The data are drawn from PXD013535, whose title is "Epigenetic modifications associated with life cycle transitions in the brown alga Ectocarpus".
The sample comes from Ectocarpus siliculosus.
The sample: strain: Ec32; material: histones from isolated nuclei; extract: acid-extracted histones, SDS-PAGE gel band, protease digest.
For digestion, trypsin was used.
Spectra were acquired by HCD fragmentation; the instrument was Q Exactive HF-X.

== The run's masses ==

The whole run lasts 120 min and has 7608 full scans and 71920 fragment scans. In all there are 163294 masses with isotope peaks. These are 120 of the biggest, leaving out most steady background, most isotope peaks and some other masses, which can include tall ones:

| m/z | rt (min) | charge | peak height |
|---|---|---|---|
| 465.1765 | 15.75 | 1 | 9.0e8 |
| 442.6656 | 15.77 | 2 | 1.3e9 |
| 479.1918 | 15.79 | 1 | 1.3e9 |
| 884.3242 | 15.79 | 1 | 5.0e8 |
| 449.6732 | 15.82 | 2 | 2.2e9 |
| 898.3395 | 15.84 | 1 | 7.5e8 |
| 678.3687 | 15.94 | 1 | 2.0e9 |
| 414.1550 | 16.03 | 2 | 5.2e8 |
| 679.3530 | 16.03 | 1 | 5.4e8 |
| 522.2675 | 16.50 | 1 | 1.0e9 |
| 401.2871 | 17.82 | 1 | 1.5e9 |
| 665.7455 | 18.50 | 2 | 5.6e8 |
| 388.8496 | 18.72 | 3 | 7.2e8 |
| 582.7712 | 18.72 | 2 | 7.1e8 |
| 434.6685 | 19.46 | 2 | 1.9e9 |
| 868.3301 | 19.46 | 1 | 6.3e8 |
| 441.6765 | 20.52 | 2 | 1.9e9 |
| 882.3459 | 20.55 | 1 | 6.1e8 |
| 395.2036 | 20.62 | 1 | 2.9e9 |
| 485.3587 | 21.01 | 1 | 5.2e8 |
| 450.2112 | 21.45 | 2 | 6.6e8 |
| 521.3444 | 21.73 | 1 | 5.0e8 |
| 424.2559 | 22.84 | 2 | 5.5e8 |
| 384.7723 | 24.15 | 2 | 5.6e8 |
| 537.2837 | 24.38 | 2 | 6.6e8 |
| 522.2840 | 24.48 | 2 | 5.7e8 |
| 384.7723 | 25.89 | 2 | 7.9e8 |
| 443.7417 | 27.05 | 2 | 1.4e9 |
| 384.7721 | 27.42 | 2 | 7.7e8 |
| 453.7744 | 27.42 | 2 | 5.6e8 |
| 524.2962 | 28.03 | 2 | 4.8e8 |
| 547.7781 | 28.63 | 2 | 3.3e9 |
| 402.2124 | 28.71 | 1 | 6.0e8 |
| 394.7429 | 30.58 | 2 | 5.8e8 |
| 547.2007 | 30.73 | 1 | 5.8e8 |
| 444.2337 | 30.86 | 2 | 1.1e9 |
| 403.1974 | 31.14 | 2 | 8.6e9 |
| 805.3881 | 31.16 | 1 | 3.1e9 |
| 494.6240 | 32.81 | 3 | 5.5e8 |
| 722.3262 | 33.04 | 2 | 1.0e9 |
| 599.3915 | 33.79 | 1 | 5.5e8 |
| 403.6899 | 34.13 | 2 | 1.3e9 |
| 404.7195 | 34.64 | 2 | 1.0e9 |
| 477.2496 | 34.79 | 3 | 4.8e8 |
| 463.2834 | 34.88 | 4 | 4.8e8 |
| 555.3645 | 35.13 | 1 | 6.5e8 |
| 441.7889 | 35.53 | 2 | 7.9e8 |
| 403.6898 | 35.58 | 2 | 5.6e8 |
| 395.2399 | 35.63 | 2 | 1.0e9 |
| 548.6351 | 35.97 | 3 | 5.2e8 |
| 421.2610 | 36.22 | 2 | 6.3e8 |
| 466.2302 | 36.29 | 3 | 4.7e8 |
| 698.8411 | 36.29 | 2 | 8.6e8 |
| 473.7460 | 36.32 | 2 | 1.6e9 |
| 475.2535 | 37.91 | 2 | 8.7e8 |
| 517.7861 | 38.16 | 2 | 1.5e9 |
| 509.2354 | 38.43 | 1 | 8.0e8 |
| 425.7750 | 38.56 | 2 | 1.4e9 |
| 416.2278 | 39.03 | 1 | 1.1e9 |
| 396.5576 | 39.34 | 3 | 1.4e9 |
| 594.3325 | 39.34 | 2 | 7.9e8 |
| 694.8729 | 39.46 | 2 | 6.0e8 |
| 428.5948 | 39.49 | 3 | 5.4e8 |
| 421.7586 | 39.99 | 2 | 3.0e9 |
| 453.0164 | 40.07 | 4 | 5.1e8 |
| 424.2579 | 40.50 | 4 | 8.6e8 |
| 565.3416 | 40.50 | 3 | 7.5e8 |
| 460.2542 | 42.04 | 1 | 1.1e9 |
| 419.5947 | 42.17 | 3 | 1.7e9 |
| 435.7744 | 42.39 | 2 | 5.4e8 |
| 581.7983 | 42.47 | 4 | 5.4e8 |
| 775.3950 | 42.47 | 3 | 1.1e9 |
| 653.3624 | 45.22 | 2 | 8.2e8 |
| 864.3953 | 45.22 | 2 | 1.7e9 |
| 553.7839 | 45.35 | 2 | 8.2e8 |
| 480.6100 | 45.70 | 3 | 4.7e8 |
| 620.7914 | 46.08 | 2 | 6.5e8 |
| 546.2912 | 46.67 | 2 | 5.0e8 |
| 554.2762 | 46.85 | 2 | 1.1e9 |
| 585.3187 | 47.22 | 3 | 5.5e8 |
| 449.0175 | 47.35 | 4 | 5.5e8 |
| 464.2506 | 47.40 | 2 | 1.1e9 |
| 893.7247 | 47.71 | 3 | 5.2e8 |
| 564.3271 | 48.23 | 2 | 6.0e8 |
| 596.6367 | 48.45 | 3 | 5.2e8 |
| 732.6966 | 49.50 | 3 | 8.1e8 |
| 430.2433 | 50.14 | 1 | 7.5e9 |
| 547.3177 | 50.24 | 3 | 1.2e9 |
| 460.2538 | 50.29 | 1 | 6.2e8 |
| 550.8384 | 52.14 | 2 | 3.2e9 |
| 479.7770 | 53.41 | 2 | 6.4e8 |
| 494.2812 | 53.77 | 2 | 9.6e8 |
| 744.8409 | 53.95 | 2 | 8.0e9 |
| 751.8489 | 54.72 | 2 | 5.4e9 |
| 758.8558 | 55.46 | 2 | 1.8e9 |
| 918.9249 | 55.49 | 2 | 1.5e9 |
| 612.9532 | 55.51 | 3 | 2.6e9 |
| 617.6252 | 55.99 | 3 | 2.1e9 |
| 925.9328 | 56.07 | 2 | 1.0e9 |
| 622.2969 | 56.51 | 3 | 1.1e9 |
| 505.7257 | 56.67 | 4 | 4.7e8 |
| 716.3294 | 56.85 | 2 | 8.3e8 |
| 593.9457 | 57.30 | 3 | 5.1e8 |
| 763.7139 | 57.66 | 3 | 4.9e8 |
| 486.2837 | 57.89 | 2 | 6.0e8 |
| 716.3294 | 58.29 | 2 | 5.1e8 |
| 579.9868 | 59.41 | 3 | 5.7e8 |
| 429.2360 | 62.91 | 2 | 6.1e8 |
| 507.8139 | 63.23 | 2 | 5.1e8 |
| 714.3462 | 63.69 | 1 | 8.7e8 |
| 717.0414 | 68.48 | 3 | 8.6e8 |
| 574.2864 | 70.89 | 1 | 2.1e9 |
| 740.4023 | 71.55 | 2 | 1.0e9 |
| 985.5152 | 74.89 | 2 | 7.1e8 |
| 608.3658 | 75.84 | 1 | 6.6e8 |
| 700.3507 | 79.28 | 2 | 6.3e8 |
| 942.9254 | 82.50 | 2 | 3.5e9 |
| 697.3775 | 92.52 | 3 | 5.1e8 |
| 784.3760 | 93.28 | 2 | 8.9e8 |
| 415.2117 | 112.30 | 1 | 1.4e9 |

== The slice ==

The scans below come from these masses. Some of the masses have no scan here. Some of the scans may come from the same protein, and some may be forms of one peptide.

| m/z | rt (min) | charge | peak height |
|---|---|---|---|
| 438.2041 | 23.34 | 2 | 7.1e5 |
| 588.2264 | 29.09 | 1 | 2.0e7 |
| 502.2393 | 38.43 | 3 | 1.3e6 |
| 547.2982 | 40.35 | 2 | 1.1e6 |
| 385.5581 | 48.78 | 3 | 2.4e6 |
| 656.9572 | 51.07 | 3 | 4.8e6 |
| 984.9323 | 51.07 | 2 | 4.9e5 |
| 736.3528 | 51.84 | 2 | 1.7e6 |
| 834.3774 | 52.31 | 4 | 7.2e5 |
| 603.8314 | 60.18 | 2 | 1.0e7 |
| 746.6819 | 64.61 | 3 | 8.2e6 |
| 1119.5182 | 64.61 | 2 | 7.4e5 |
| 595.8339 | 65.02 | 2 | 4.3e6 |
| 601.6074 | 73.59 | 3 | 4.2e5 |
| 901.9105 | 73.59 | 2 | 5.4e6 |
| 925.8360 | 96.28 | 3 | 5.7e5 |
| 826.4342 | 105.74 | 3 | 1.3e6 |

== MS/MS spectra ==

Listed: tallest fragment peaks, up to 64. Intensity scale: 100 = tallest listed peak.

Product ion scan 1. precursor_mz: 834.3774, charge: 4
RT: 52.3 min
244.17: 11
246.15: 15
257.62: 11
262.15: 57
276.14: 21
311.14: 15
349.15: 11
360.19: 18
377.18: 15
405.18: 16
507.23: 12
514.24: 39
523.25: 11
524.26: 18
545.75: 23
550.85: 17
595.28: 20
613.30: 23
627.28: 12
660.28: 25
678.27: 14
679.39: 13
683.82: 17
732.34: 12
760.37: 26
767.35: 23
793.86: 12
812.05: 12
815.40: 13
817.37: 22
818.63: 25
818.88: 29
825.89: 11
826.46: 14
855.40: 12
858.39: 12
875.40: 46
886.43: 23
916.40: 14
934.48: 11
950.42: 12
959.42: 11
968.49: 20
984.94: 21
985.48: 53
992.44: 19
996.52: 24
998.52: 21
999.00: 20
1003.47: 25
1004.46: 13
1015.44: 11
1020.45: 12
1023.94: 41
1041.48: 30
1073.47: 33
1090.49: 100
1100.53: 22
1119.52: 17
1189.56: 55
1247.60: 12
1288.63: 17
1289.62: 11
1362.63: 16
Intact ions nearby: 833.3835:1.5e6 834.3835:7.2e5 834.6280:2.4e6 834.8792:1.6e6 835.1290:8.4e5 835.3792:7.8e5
Rank 1: M[+15.9949]KEASDGSM[+15.9949]KGVLGYEDSEVVSQDFVHDSR
Conf.: very strong, 99%
Protein: Glyceraldehyde 3-phosphate dehydrogenase alternative name: imm downregulated 12 (GAP, D7FMT2)
Fragment matches:
257.62  y_4++
262.15  y_2
276.14  b_2
377.18  y_3
405.18  b_3
514.24  y_4
545.75  y_9++
595.28  y_10++
613.30  y_5
627.28  b_12++
678.27  b_6
683.82  b_13++
760.37  y_6
793.86  b_15++
858.39  b_16++
875.40  y_7
950.42  b_18-H2O++
959.42  b_18++
984.94  y_17++
1003.47  y_8
1020.45  y_28+++
1023.94  b_19++
1041.48  y_18++
1073.47  b_20++
1090.49  y_9
1119.52  y_20++
1189.56  y_10
1288.63  y_11

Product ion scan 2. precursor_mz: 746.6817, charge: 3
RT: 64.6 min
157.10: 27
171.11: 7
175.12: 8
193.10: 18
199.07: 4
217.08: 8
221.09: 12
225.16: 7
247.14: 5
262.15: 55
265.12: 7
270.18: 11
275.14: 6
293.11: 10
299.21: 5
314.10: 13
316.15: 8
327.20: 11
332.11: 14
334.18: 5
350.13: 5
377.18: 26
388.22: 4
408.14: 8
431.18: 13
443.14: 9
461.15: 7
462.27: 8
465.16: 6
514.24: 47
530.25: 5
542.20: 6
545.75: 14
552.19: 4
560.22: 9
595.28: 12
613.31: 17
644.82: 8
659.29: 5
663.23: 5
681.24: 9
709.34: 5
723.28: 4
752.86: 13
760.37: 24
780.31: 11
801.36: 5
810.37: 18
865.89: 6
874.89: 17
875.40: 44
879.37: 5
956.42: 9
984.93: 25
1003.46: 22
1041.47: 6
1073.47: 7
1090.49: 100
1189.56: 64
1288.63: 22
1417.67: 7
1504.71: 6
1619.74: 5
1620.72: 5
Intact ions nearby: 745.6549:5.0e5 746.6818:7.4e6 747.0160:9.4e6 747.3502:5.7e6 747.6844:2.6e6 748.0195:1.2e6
Compared with scan 1, this peptide measures about 1096.46 Da lighter. Recurring here: that scan's y_8, y_9, y_9++, y_10, y_10++, y_11, y_17++ and y_18++.
Rank 1: GVLGYEDSEVVSQDFVHDSR
Conf.: very strong, 99%
Protein: Glyceraldehyde 3-phosphate dehydrogenase alternative name: imm downregulated 12 (GAP, D7FMT2)
Fragment matches:
157.10  b_2
171.11  internal LG
175.12  y_1
193.10  internal GY-CO
199.07  internal SE-H2O
217.08  internal SE
221.09  internal GY
247.14  internal FV
262.15  y_2
265.12  internal YE-CO
270.18  b_3
293.11  internal YE
299.21  a_4
314.10  internal EDS-H2O
316.15  internal SEV
327.20  b_4
332.11  internal EDS
334.18  internal LGY
350.13  internal GYE
377.18  y_3
408.14  internal YED
431.18  internal DSEV
461.15  internal EDSE
465.16  internal GYED
514.24  y_4
545.75  y_9++
595.28  y_10++
613.31  y_5
644.82  y_11++
709.34  y_12++
752.86  y_13++
760.37  y_6
801.36  y_14-H2O++
810.37  y_14++
865.89  y_15-H2O++
874.89  y_15++
875.40  y_7
956.42  y_16++
984.93  y_17++
1003.46  y_8
1041.47  y_18++
1073.47  y_9-NH3
1090.49  y_9
1189.56  y_10
1288.63  y_11
1417.67  y_12
1504.71  y_13
1619.74  y_14

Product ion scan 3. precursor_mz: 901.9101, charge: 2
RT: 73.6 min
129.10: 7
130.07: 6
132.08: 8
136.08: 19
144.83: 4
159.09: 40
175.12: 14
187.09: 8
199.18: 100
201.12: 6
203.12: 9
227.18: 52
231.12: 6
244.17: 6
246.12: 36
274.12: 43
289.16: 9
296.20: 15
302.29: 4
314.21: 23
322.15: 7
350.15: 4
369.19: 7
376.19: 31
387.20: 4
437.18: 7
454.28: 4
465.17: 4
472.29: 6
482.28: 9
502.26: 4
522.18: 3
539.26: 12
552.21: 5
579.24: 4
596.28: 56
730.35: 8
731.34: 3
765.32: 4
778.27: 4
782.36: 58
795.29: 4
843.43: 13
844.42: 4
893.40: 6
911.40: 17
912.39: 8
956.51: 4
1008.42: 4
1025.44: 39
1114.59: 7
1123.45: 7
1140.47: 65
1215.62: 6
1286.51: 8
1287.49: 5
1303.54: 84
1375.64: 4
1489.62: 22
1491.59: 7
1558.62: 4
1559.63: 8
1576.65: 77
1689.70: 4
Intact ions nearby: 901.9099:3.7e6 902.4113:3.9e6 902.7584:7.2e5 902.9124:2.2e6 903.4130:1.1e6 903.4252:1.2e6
Rank 1: IISWYDNEWGYSNR
Conf.: very strong, 99%
Protein: Glyceraldehyde 3-phosphate dehydrogenase alternative name: imm downregulated 12 (GAP, D7FMT2)
Fragment matches:
136.08  Y immonium
159.09  W immonium
175.12  y_1
199.18  a_2
201.12  internal IS
227.18  b_2
246.12  internal SW-CO
274.12  internal SW
289.16  y_2
296.20  b_3-H2O
314.21  b_3
322.15  internal WY-CO
350.15  internal WY
369.19  internal ISW-H2O
376.19  y_3
387.20  internal ISW
437.18  internal SWY
465.17  internal WYD
482.28  b_4-H2O
522.18  internal YDNE
539.26  y_4
552.21  internal SWYD
596.28  y_5
782.36  y_6
893.40  precursor-NH3++
911.40  y_7
1008.42  y_8-NH3
1025.44  y_8
1123.45  y_9-NH3
1140.47  y_9
1286.51  y_10-NH3
1303.54  y_10
1489.62  y_11
1558.62  y_12-H2O
1559.63  y_12-NH3
1576.65  y_12

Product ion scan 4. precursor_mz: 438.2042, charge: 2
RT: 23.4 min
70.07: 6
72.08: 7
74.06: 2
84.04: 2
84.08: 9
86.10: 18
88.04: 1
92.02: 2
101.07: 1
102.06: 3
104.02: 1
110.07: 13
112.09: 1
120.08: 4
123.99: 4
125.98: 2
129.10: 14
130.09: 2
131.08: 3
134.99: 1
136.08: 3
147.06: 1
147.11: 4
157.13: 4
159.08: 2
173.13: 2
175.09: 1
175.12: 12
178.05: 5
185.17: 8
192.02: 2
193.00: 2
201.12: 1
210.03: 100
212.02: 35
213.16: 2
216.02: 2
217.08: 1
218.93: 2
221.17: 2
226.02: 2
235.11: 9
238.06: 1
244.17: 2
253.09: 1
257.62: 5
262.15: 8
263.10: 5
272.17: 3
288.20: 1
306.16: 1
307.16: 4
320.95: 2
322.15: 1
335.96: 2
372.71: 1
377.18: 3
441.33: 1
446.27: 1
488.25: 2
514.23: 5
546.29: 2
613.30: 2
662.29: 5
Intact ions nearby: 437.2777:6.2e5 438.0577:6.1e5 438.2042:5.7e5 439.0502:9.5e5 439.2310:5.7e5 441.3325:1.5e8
Against scan 2, the neutral mass is about 1362.63 Da lighter. The peaks in common include scan 2's y_1, y_2, y_3, y_4 and y_5.
Rank 1: DFVHDSR
Conf.: strong, 95%
Protein: Glyceraldehyde 3-phosphate dehydrogenase alternative name: imm downregulated 12 (GAP, D7FMT2)
Fragment matches:
72.08  V immonium
88.04  a_1
110.07  H immonium
112.09  R-NH3 immonium
120.08  F immonium
175.12  y_1
235.11  a_2
257.62  y_4++
262.15  y_2
263.10  b_2
307.16  y_5++
377.18  y_3
514.23  y_4
613.30  y_5

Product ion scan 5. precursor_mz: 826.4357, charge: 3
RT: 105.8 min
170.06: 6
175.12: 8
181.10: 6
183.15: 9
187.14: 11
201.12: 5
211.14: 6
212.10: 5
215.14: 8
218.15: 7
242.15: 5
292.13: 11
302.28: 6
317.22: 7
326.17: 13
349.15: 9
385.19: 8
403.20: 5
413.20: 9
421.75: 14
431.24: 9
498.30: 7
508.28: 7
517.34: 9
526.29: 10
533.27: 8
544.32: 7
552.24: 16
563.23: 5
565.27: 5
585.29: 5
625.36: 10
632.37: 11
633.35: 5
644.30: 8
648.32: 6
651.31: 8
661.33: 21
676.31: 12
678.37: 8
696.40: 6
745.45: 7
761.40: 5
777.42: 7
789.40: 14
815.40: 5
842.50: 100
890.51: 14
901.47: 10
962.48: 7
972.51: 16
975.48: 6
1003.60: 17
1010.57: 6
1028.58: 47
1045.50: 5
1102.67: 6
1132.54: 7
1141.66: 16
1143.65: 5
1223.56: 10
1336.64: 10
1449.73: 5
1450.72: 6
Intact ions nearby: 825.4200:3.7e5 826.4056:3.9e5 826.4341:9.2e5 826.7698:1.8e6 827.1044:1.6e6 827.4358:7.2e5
Rank 1: YQGLAQPGFTC[+57.0215]ILWPLDSIVAK
Conf.: very strong, 99%
Protein: Flagellar associated protein (Esi_0126_0019, D8LDT0)
Fragment matches:
183.15  internal PL-CO
201.12  y_2-NH3
211.14  internal PL
218.15  y_2
242.15  internal GLA
292.13  b_2
317.22  y_3
326.17  internal PLD
349.15  b_3
403.20  internal PGFT
413.20  internal PLDS
421.75  y_8++
517.34  y_5
526.29  internal PLDSI
533.27  b_5
563.23  internal PGFTC[+57.0215]
625.36  internal PLDSIV
632.37  y_6
644.30  b_6-NH3
661.33  b_6
676.31  internal PGFTC[+57.0215]I
745.45  y_7
815.40  b_8
842.50  y_8
962.48  b_9
1010.57  y_9-H2O
1028.58  y_9
1045.50  b_10-H2O
1141.66  y_10
1223.56  b_11
1336.64  b_12
1449.73  b_13
1450.72  b_13 M+1

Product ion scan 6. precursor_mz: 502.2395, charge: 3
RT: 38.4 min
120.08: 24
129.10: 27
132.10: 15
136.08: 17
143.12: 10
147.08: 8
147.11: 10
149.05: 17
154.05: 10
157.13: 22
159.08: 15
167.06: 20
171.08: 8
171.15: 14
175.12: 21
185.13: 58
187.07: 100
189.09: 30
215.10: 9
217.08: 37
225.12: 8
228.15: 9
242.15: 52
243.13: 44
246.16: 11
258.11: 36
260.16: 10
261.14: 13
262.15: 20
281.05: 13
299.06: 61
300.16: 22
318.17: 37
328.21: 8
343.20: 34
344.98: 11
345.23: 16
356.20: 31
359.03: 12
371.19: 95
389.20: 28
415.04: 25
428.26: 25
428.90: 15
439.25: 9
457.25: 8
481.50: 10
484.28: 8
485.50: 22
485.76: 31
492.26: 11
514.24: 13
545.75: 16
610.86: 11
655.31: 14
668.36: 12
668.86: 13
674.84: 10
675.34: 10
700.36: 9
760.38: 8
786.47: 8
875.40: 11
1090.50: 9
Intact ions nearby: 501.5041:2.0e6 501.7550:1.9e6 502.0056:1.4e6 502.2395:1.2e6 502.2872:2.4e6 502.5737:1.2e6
Relative to scan 4, the neutral mass is about 629.30 Da heavier. Recurring here: scan 4's y_1, y_2 and y_4.
Rank 1: SEVVSQDFVHDSR
Conf.: strong, 90%
Protein: Glyceraldehyde 3-phosphate dehydrogenase alternative name: imm downregulated 12 (GAP, D7FMT2)
Fragment matches:
120.08  F immonium
175.12  y_1
189.09  a_2
217.08  b_2
262.15  y_2
514.24  y_4
545.75  y_9++
760.38  y_6
875.40  y_7
1090.50  y_9

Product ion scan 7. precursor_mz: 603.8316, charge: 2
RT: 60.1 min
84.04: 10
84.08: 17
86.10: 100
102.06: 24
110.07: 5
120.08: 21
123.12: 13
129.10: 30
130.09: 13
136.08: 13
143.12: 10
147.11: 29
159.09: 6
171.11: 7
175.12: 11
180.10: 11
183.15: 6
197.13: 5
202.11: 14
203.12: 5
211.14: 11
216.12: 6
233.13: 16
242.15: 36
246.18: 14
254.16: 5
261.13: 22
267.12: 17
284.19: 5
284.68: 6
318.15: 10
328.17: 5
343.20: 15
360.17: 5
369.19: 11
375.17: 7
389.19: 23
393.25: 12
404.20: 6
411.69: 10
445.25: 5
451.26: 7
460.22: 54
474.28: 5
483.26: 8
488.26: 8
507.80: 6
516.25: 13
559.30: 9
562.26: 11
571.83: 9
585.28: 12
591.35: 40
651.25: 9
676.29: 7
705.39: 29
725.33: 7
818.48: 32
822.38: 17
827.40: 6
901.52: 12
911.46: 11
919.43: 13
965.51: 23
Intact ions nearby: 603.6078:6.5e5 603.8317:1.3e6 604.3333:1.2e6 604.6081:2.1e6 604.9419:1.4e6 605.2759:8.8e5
Rank 1: AGIM[+15.9949]LNPTFVK
Conf.: very strong, 99%
Protein: Glyceraldehyde 3-phosphate dehydrogenase alternative name: imm downregulated 12 (GAP, D7FMT2)
Fragment matches:
84.08  K-NH3 immonium
86.10  L/I immonium
120.08  F immonium
129.10  y_1-H2O
130.09  y_1-NH3
143.12  internal GI-CO
147.11  y_1
171.11  internal GI
233.13  internal IM[+15.9949]-CO
242.15  b_3
246.18  y_2
261.13  internal IM[+15.9949]
318.15  internal GIM[+15.9949]
375.17  internal M[+15.9949]LN
389.19  b_4
393.25  y_3
445.25  internal PTFV
451.26  y_8-CH4SO++
460.22  internal NPTF
483.26  y_8++
571.83  precursor-CH4SO++
591.35  y_5
705.39  y_6
818.48  y_7
965.51  y_8

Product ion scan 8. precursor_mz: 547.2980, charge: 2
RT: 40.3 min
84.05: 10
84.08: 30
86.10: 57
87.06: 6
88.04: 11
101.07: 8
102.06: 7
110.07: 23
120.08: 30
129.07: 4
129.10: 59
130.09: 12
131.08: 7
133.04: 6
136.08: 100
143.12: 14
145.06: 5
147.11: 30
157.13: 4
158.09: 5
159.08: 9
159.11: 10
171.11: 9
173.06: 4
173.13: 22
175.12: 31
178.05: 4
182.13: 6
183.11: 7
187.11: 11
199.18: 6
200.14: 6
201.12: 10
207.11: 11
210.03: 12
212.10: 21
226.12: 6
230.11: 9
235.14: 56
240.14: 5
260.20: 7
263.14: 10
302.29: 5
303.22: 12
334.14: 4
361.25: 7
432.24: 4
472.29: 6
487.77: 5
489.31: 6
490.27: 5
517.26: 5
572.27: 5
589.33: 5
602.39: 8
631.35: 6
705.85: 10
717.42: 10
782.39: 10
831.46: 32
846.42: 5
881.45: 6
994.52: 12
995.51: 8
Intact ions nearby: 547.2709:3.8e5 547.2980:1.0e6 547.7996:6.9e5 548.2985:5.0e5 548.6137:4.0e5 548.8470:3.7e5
Rank 1: VYNDIQTLK
Conf.: very strong, 99%
Protein: Homoaconitate hydratase, c-terminal part (Esi_0068_0067, D7G5W8)
Fragment matches:
84.05  Q-NH3 immonium
84.08  K-NH3 immonium
86.10  L/I immonium
87.06  N immonium
88.04  D immonium
101.07  Q immonium
129.10  y_1-H2O
130.09  y_1-NH3
136.08  Y immonium
147.11  y_1
235.14  a_2
260.20  y_2
263.14  b_2
361.25  y_3
489.31  y_4
602.39  y_5
717.42  y_6
831.46  y_7
994.52  y_8

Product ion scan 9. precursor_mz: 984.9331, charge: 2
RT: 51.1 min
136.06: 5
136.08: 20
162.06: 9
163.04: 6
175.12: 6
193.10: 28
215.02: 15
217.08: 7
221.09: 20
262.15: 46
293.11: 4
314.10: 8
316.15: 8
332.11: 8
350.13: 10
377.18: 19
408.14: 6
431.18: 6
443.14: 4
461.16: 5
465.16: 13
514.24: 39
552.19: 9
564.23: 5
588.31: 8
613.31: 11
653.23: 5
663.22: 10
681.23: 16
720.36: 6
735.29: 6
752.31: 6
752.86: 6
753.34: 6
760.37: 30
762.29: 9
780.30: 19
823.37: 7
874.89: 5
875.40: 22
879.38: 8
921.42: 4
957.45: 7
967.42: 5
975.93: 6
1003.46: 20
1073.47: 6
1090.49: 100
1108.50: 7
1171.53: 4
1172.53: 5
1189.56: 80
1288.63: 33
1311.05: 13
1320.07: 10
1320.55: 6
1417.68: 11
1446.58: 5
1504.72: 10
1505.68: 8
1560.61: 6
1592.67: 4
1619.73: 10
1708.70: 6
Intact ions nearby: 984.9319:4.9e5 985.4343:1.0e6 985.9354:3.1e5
Relative to scan 2, this peptide measures about 269.17 Da lighter. Shared peaks include scan 2's y_8, y_9, y_10, y_11, y_12, y_13++, y_14 and y_15++.
Rank 1: GYEDSEVVSQDFVHDSR
Conf.: very strong, 99%
Protein: Glyceraldehyde 3-phosphate dehydrogenase alternative name: imm downregulated 12 (GAP, D7FMT2)
Fragment matches:
136.08  Y immonium
175.12  y_1
193.10  a_2
217.08  internal SE
221.09  b_2
262.15  y_2
293.11  internal YE
314.10  internal EDS-H2O
316.15  internal SEV
332.11  internal EDS
350.13  b_3
377.18  y_3
408.14  internal YED
431.18  internal DSEV
465.16  b_4
514.24  y_4
552.19  b_5
613.31  y_5
681.23  b_6
752.31  a_7
752.86  y_13++
760.37  y_6
762.29  b_7-H2O
780.30  b_7
874.89  y_15++
875.40  y_7
879.38  b_8
975.93  precursor-H2O++
1003.46  y_8
1073.47  y_9-NH3
1090.49  y_9
1172.53  y_10-NH3
1189.56  y_10
1288.63  y_11
1417.68  y_12
1592.67  b_14
1619.73  y_14

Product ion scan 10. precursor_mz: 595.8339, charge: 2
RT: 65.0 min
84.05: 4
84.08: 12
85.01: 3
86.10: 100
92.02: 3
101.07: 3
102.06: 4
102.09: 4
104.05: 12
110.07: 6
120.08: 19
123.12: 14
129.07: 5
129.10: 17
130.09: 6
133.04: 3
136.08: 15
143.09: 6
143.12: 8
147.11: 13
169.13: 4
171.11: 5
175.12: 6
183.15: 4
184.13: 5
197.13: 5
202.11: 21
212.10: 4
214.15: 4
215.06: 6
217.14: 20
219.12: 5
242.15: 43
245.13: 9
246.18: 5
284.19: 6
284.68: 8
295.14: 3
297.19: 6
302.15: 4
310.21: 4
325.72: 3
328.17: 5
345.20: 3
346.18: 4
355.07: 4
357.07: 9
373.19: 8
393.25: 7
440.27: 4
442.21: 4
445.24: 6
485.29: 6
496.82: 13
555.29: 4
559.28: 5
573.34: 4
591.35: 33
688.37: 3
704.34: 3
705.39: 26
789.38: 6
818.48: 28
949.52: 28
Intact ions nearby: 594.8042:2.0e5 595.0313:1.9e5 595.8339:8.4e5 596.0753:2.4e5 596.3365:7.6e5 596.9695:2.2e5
Compared with scan 7, the neutral mass is about 16.00 Da lighter. Recurring here: scan 7's b_3, y_1, y_2, y_3, y_5, y_6 and y_7. Moved by the same mass: scan 7's b_4 to 373.19, y_8 to 949.52.
Rank 1: AGIMLNPTFVK
Conf.: very strong, 99%
Protein: Glyceraldehyde 3-phosphate dehydrogenase alternative name: imm downregulated 12 (GAP, D7FMT2)
Fragment matches:
84.08  K-NH3 immonium
86.10  L/I immonium
101.07  a_2
104.05  M immonium
120.08  F immonium
129.07  b_2
129.10  y_1-H2O
130.09  y_1-NH3
143.12  internal GI-CO
147.11  y_1
171.11  internal GI
212.10  internal NP
214.15  a_3
217.14  internal IM-CO
242.15  b_3
245.13  internal IM
246.18  y_2
302.15  internal GIM
345.20  a_4
373.19  b_4
393.25  y_3
445.24  internal PTFV
573.34  y_5-H2O
591.35  y_5
688.37  y_6-NH3
705.39  y_6
818.48  y_7
949.52  y_8

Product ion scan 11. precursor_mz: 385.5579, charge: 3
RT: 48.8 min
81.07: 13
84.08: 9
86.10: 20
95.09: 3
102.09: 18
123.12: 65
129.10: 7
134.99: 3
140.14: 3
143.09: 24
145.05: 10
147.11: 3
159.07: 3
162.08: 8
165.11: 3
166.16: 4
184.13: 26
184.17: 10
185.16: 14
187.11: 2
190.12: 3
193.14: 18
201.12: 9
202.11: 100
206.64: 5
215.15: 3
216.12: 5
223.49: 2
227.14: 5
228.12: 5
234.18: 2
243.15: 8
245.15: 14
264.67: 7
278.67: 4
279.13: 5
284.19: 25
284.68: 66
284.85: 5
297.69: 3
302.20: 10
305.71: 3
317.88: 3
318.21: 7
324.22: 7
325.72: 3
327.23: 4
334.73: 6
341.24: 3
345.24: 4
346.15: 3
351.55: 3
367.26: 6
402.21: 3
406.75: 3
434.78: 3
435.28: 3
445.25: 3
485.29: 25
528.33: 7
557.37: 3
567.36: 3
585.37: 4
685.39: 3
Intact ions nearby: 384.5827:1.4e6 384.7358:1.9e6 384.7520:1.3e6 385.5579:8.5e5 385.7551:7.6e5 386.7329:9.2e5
Rank 1: LVDLM[+15.9949]LHVAK
Conf.: weak, 60%
Protein: Glyceraldehyde 3-phosphate dehydrogenase alternative name: imm downregulated 12 (GAP, D7FMT2), if the peptide is right
Fragment matches:
84.08  K-NH3 immonium
86.10  L/I immonium
129.10  y_1-H2O
147.11  y_1
185.16  a_2
201.12  y_2-NH3
284.19  y_5++
567.36  y_5

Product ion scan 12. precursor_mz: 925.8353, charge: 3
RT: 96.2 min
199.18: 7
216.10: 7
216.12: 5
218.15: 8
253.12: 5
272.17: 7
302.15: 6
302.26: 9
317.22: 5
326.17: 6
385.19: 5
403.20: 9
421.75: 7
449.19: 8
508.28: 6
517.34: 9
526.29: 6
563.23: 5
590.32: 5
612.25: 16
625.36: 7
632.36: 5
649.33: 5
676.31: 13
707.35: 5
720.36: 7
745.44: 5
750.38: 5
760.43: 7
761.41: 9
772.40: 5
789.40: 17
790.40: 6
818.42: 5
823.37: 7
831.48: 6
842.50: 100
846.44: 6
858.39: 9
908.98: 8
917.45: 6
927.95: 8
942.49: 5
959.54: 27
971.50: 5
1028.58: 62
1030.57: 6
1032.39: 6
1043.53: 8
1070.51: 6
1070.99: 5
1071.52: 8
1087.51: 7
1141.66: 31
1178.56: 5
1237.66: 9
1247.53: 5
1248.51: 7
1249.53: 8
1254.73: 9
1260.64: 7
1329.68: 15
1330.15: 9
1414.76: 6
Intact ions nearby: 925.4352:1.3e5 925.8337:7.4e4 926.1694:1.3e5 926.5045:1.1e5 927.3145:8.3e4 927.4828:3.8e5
Compared with scan 5, the neutral mass is about 298.20 Da heavier. Recurring here: scan 5's y_3, y_5, y_6, y_7, y_8, y_8++, y_9 and y_10. Shifted by that mass: that scan's b_2 to 590.32 (b_5 here), b_5 to 831.48 (b_8 here), b_6 to 959.54 (b_9 here).
Rank 1: LGKYQGLAQPGFTC[+57.0215]ILWPLDSIVAK
Conf.: very strong, 99%
Protein: Flagellar associated protein (Esi_0126_0019, D8LDT0)
Fragment matches:
218.15  y_2
302.15  internal PGF
317.22  y_3
326.17  internal PLD
403.20  internal PGFT
421.75  y_8++
517.34  y_5
526.29  internal PLDSI
563.23  internal PGFTC[+57.0215]
590.32  b_5
625.36  internal PLDSIV
632.36  y_6
676.31  internal PGFTC[+57.0215]I
745.44  y_7
760.43  b_7
831.48  b_8
842.50  y_8
908.98  y_16++
942.49  b_9-NH3
959.54  b_9
1028.58  y_9
1141.66  y_10
1254.73  y_11
1414.76  y_12

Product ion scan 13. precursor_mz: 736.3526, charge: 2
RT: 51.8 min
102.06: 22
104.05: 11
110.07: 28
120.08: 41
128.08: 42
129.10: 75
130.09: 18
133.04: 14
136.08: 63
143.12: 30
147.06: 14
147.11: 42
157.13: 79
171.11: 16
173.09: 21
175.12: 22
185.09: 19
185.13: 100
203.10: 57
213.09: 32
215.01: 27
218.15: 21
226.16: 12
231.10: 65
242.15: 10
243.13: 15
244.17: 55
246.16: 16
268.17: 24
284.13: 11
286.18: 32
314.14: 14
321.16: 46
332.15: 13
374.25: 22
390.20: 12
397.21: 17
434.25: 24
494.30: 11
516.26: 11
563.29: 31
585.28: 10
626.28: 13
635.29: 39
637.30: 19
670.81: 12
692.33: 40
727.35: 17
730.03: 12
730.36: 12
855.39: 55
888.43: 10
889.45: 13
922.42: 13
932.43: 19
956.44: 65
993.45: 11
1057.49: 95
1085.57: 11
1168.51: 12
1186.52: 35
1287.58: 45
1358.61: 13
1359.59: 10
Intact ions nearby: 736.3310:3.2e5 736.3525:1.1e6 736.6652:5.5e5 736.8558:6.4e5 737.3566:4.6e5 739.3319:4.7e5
Rank 1: LATETTYEEICAK
Conf.: very strong, 99%
Protein: Glyceraldehyde 3-phosphate dehydrogenase alternative name: imm downregulated 12 (GAP, D7FMT2)
Fragment matches:
102.06  E immonium
129.10  y_1-H2O
130.09  y_1-NH3
136.08  Y immonium
147.11  y_1
157.13  a_2
173.09  internal AT
185.09  internal TT-H2O
185.13  b_2
203.10  internal TT
213.09  internal TE-H2O
218.15  y_2
231.10  internal TE
243.13  internal EI
268.17  b_3-H2O
286.18  b_3
314.14  internal TET-H2O
321.16  y_3
332.15  internal TET
434.25  y_4
516.26  b_5
563.29  y_5
635.29  y_11-H2O++
670.81  y_12-H2O++
692.33  y_6
727.35  precursor-H2O++
855.39  y_7
956.44  y_8
1057.49  y_9
1168.51  y_10-H2O
1186.52  y_10
1287.58  y_11
1358.61  y_12

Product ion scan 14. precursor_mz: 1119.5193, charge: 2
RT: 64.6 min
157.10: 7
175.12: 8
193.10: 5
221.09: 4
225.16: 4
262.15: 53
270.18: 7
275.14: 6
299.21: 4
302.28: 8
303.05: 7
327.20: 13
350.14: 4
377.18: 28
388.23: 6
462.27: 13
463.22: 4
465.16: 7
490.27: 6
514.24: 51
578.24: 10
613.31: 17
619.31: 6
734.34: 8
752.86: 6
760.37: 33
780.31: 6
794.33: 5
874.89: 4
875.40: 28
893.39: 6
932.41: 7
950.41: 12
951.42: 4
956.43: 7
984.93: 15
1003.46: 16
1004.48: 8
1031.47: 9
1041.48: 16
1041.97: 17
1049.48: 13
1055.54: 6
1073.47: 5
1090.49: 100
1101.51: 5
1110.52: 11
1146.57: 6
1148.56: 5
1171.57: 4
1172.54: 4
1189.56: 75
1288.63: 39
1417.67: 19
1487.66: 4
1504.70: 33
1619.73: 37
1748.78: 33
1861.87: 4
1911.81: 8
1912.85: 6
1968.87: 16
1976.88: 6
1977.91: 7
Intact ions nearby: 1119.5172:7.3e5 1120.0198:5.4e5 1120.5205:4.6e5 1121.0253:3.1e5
Same neutral mass as scan 2, at another charge and at about the same time. The peaks in common include scan 2's y_12, y_13, y_13++, y_14, y_15++, y_16++, y_17++ and y_18++.
Rank 1: GVLGYEDSEVVSQDFVHDSR
Conf.: very strong, 99%
Protein: Glyceraldehyde 3-phosphate dehydrogenase alternative name: imm downregulated 12 (GAP, D7FMT2)
Fragment matches:
157.10  b_2
175.12  y_1
193.10  internal GY-CO
221.09  internal GY
262.15  y_2
270.18  b_3
299.21  a_4
327.20  b_4
377.18  y_3
462.27  a_5
463.22  internal LGYE
465.16  internal GYED
490.27  b_5
514.24  y_4
613.31  y_5
619.31  b_6
734.34  b_7
752.86  y_13++
760.37  y_6
874.89  y_15++
875.40  y_7
932.41  b_9-H2O
950.41  b_9
956.43  y_16++
984.93  y_17++
1003.46  y_8
1031.47  b_10-H2O
1041.48  y_18++
1049.48  b_10
1073.47  y_9-NH3
1090.49  y_9
1110.52  precursor-H2O++
1148.56  b_11
1172.54  y_10-NH3
1189.56  y_10
1288.63  y_11
1417.67  y_12
1504.70  y_13
1619.73  y_14
1748.78  y_15
1861.87  b_17
1968.87  y_17
1976.88  b_18

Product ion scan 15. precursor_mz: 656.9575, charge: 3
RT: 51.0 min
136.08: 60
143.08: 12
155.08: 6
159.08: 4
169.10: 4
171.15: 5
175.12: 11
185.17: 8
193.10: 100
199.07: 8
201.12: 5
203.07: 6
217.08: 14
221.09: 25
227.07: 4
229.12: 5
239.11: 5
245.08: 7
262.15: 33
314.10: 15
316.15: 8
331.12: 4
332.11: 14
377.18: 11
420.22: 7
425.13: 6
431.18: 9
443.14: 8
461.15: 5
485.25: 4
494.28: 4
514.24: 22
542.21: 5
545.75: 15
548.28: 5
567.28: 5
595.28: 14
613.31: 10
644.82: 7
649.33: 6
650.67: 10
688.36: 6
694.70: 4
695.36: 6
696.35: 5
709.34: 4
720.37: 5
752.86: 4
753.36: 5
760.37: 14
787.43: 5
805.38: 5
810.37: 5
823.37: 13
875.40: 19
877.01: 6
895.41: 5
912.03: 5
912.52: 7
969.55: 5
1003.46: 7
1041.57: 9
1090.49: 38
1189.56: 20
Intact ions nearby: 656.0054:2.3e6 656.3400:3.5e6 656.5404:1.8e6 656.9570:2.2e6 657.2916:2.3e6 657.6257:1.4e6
Same neutral mass as scan 9, in a different charge state and at about the same time. Shared peaks include scan 9's y_4, y_5, y_6, y_7, y_8, y_9, y_10 and y_13++.
Rank 1: GYEDSEVVSQDFVHDSR
Conf.: very strong, 99%
Protein: Glyceraldehyde 3-phosphate dehydrogenase alternative name: imm downregulated 12 (GAP, D7FMT2)
Fragment matches:
136.08  Y immonium
175.12  y_1
193.10  a_2
199.07  internal SE-H2O
201.12  internal EV-CO
203.07  internal DS
217.08  internal SE
221.09  b_2
227.07  internal ED-H2O
229.12  internal EV
245.08  internal ED
262.15  y_2
314.10  internal EDS-H2O
316.15  internal SEV
331.12  internal SQD
332.11  internal EDS
377.18  y_3
431.18  internal DSEV
461.15  internal EDSE
514.24  y_4
545.75  y_9++
595.28  y_10++
613.31  y_5
644.82  y_11++
709.34  y_12++
752.86  y_13++
753.36  y_13++ M+1
760.37  y_6
810.37  y_14++
875.40  y_7
1003.46  y_8
1090.49  y_9
1189.56  y_10

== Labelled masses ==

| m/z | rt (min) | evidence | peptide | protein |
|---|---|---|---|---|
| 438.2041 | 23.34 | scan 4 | DFVHDSR | GAP |
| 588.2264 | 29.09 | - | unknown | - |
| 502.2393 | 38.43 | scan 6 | SEVVSQDFVHDSR | GAP |
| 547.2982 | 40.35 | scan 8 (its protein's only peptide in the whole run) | VYNDIQTLK | Homoaconitate hydratase, c-terminal part (D7G5W8) (rests on one peptide) |
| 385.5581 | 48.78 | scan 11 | LVDLM[+15.9949]LHVAK (uncertain) | GAP, if the peptide is right |
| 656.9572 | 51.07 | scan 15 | GYEDSEVVSQDFVHDSR | GAP |
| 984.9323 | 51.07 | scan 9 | GYEDSEVVSQDFVHDSR | GAP |
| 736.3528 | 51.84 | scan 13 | LATETTYEEICAK | GAP |
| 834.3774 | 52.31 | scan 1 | M[+15.9949]KEASDGSM[+15.9949]KGVLGYEDSEVVSQDFVHDSR | GAP |
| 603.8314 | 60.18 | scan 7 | AGIM[+15.9949]LNPTFVK | GAP |
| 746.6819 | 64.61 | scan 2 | GVLGYEDSEVVSQDFVHDSR | GAP |
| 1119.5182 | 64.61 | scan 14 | GVLGYEDSEVVSQDFVHDSR | GAP |
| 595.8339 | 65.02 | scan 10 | AGIMLNPTFVK | GAP |
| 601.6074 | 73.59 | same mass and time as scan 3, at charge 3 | IISWYDNEWGYSNR | GAP |
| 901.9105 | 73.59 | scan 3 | IISWYDNEWGYSNR | GAP |
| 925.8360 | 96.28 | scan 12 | LGKYQGLAQPGFTC[+57.0215]ILWPLDSIVAK | Flagellar associated protein (D8LDT0) |
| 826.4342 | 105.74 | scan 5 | YQGLAQPGFTC[+57.0215]ILWPLDSIVAK | Flagellar associated protein (D8LDT0) |

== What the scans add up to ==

- Scans 1, 2, 3, 4, 6, 7, 9, 10, 13, 14 and 15: 8 peptides of Glyceraldehyde 3-phosphate dehydrogenase alternative name: imm downregulated 12 (GAP, D7FMT2). These scans cover residues 226-268 and 276-300 of its 314 residues. Scan 11 may belong here too.
- Scans 5 and 12: 2 peptides of Flagellar associated protein (Esi_0126_0019, D8LDT0). These scans cover residues 90-114 of its 364 residues.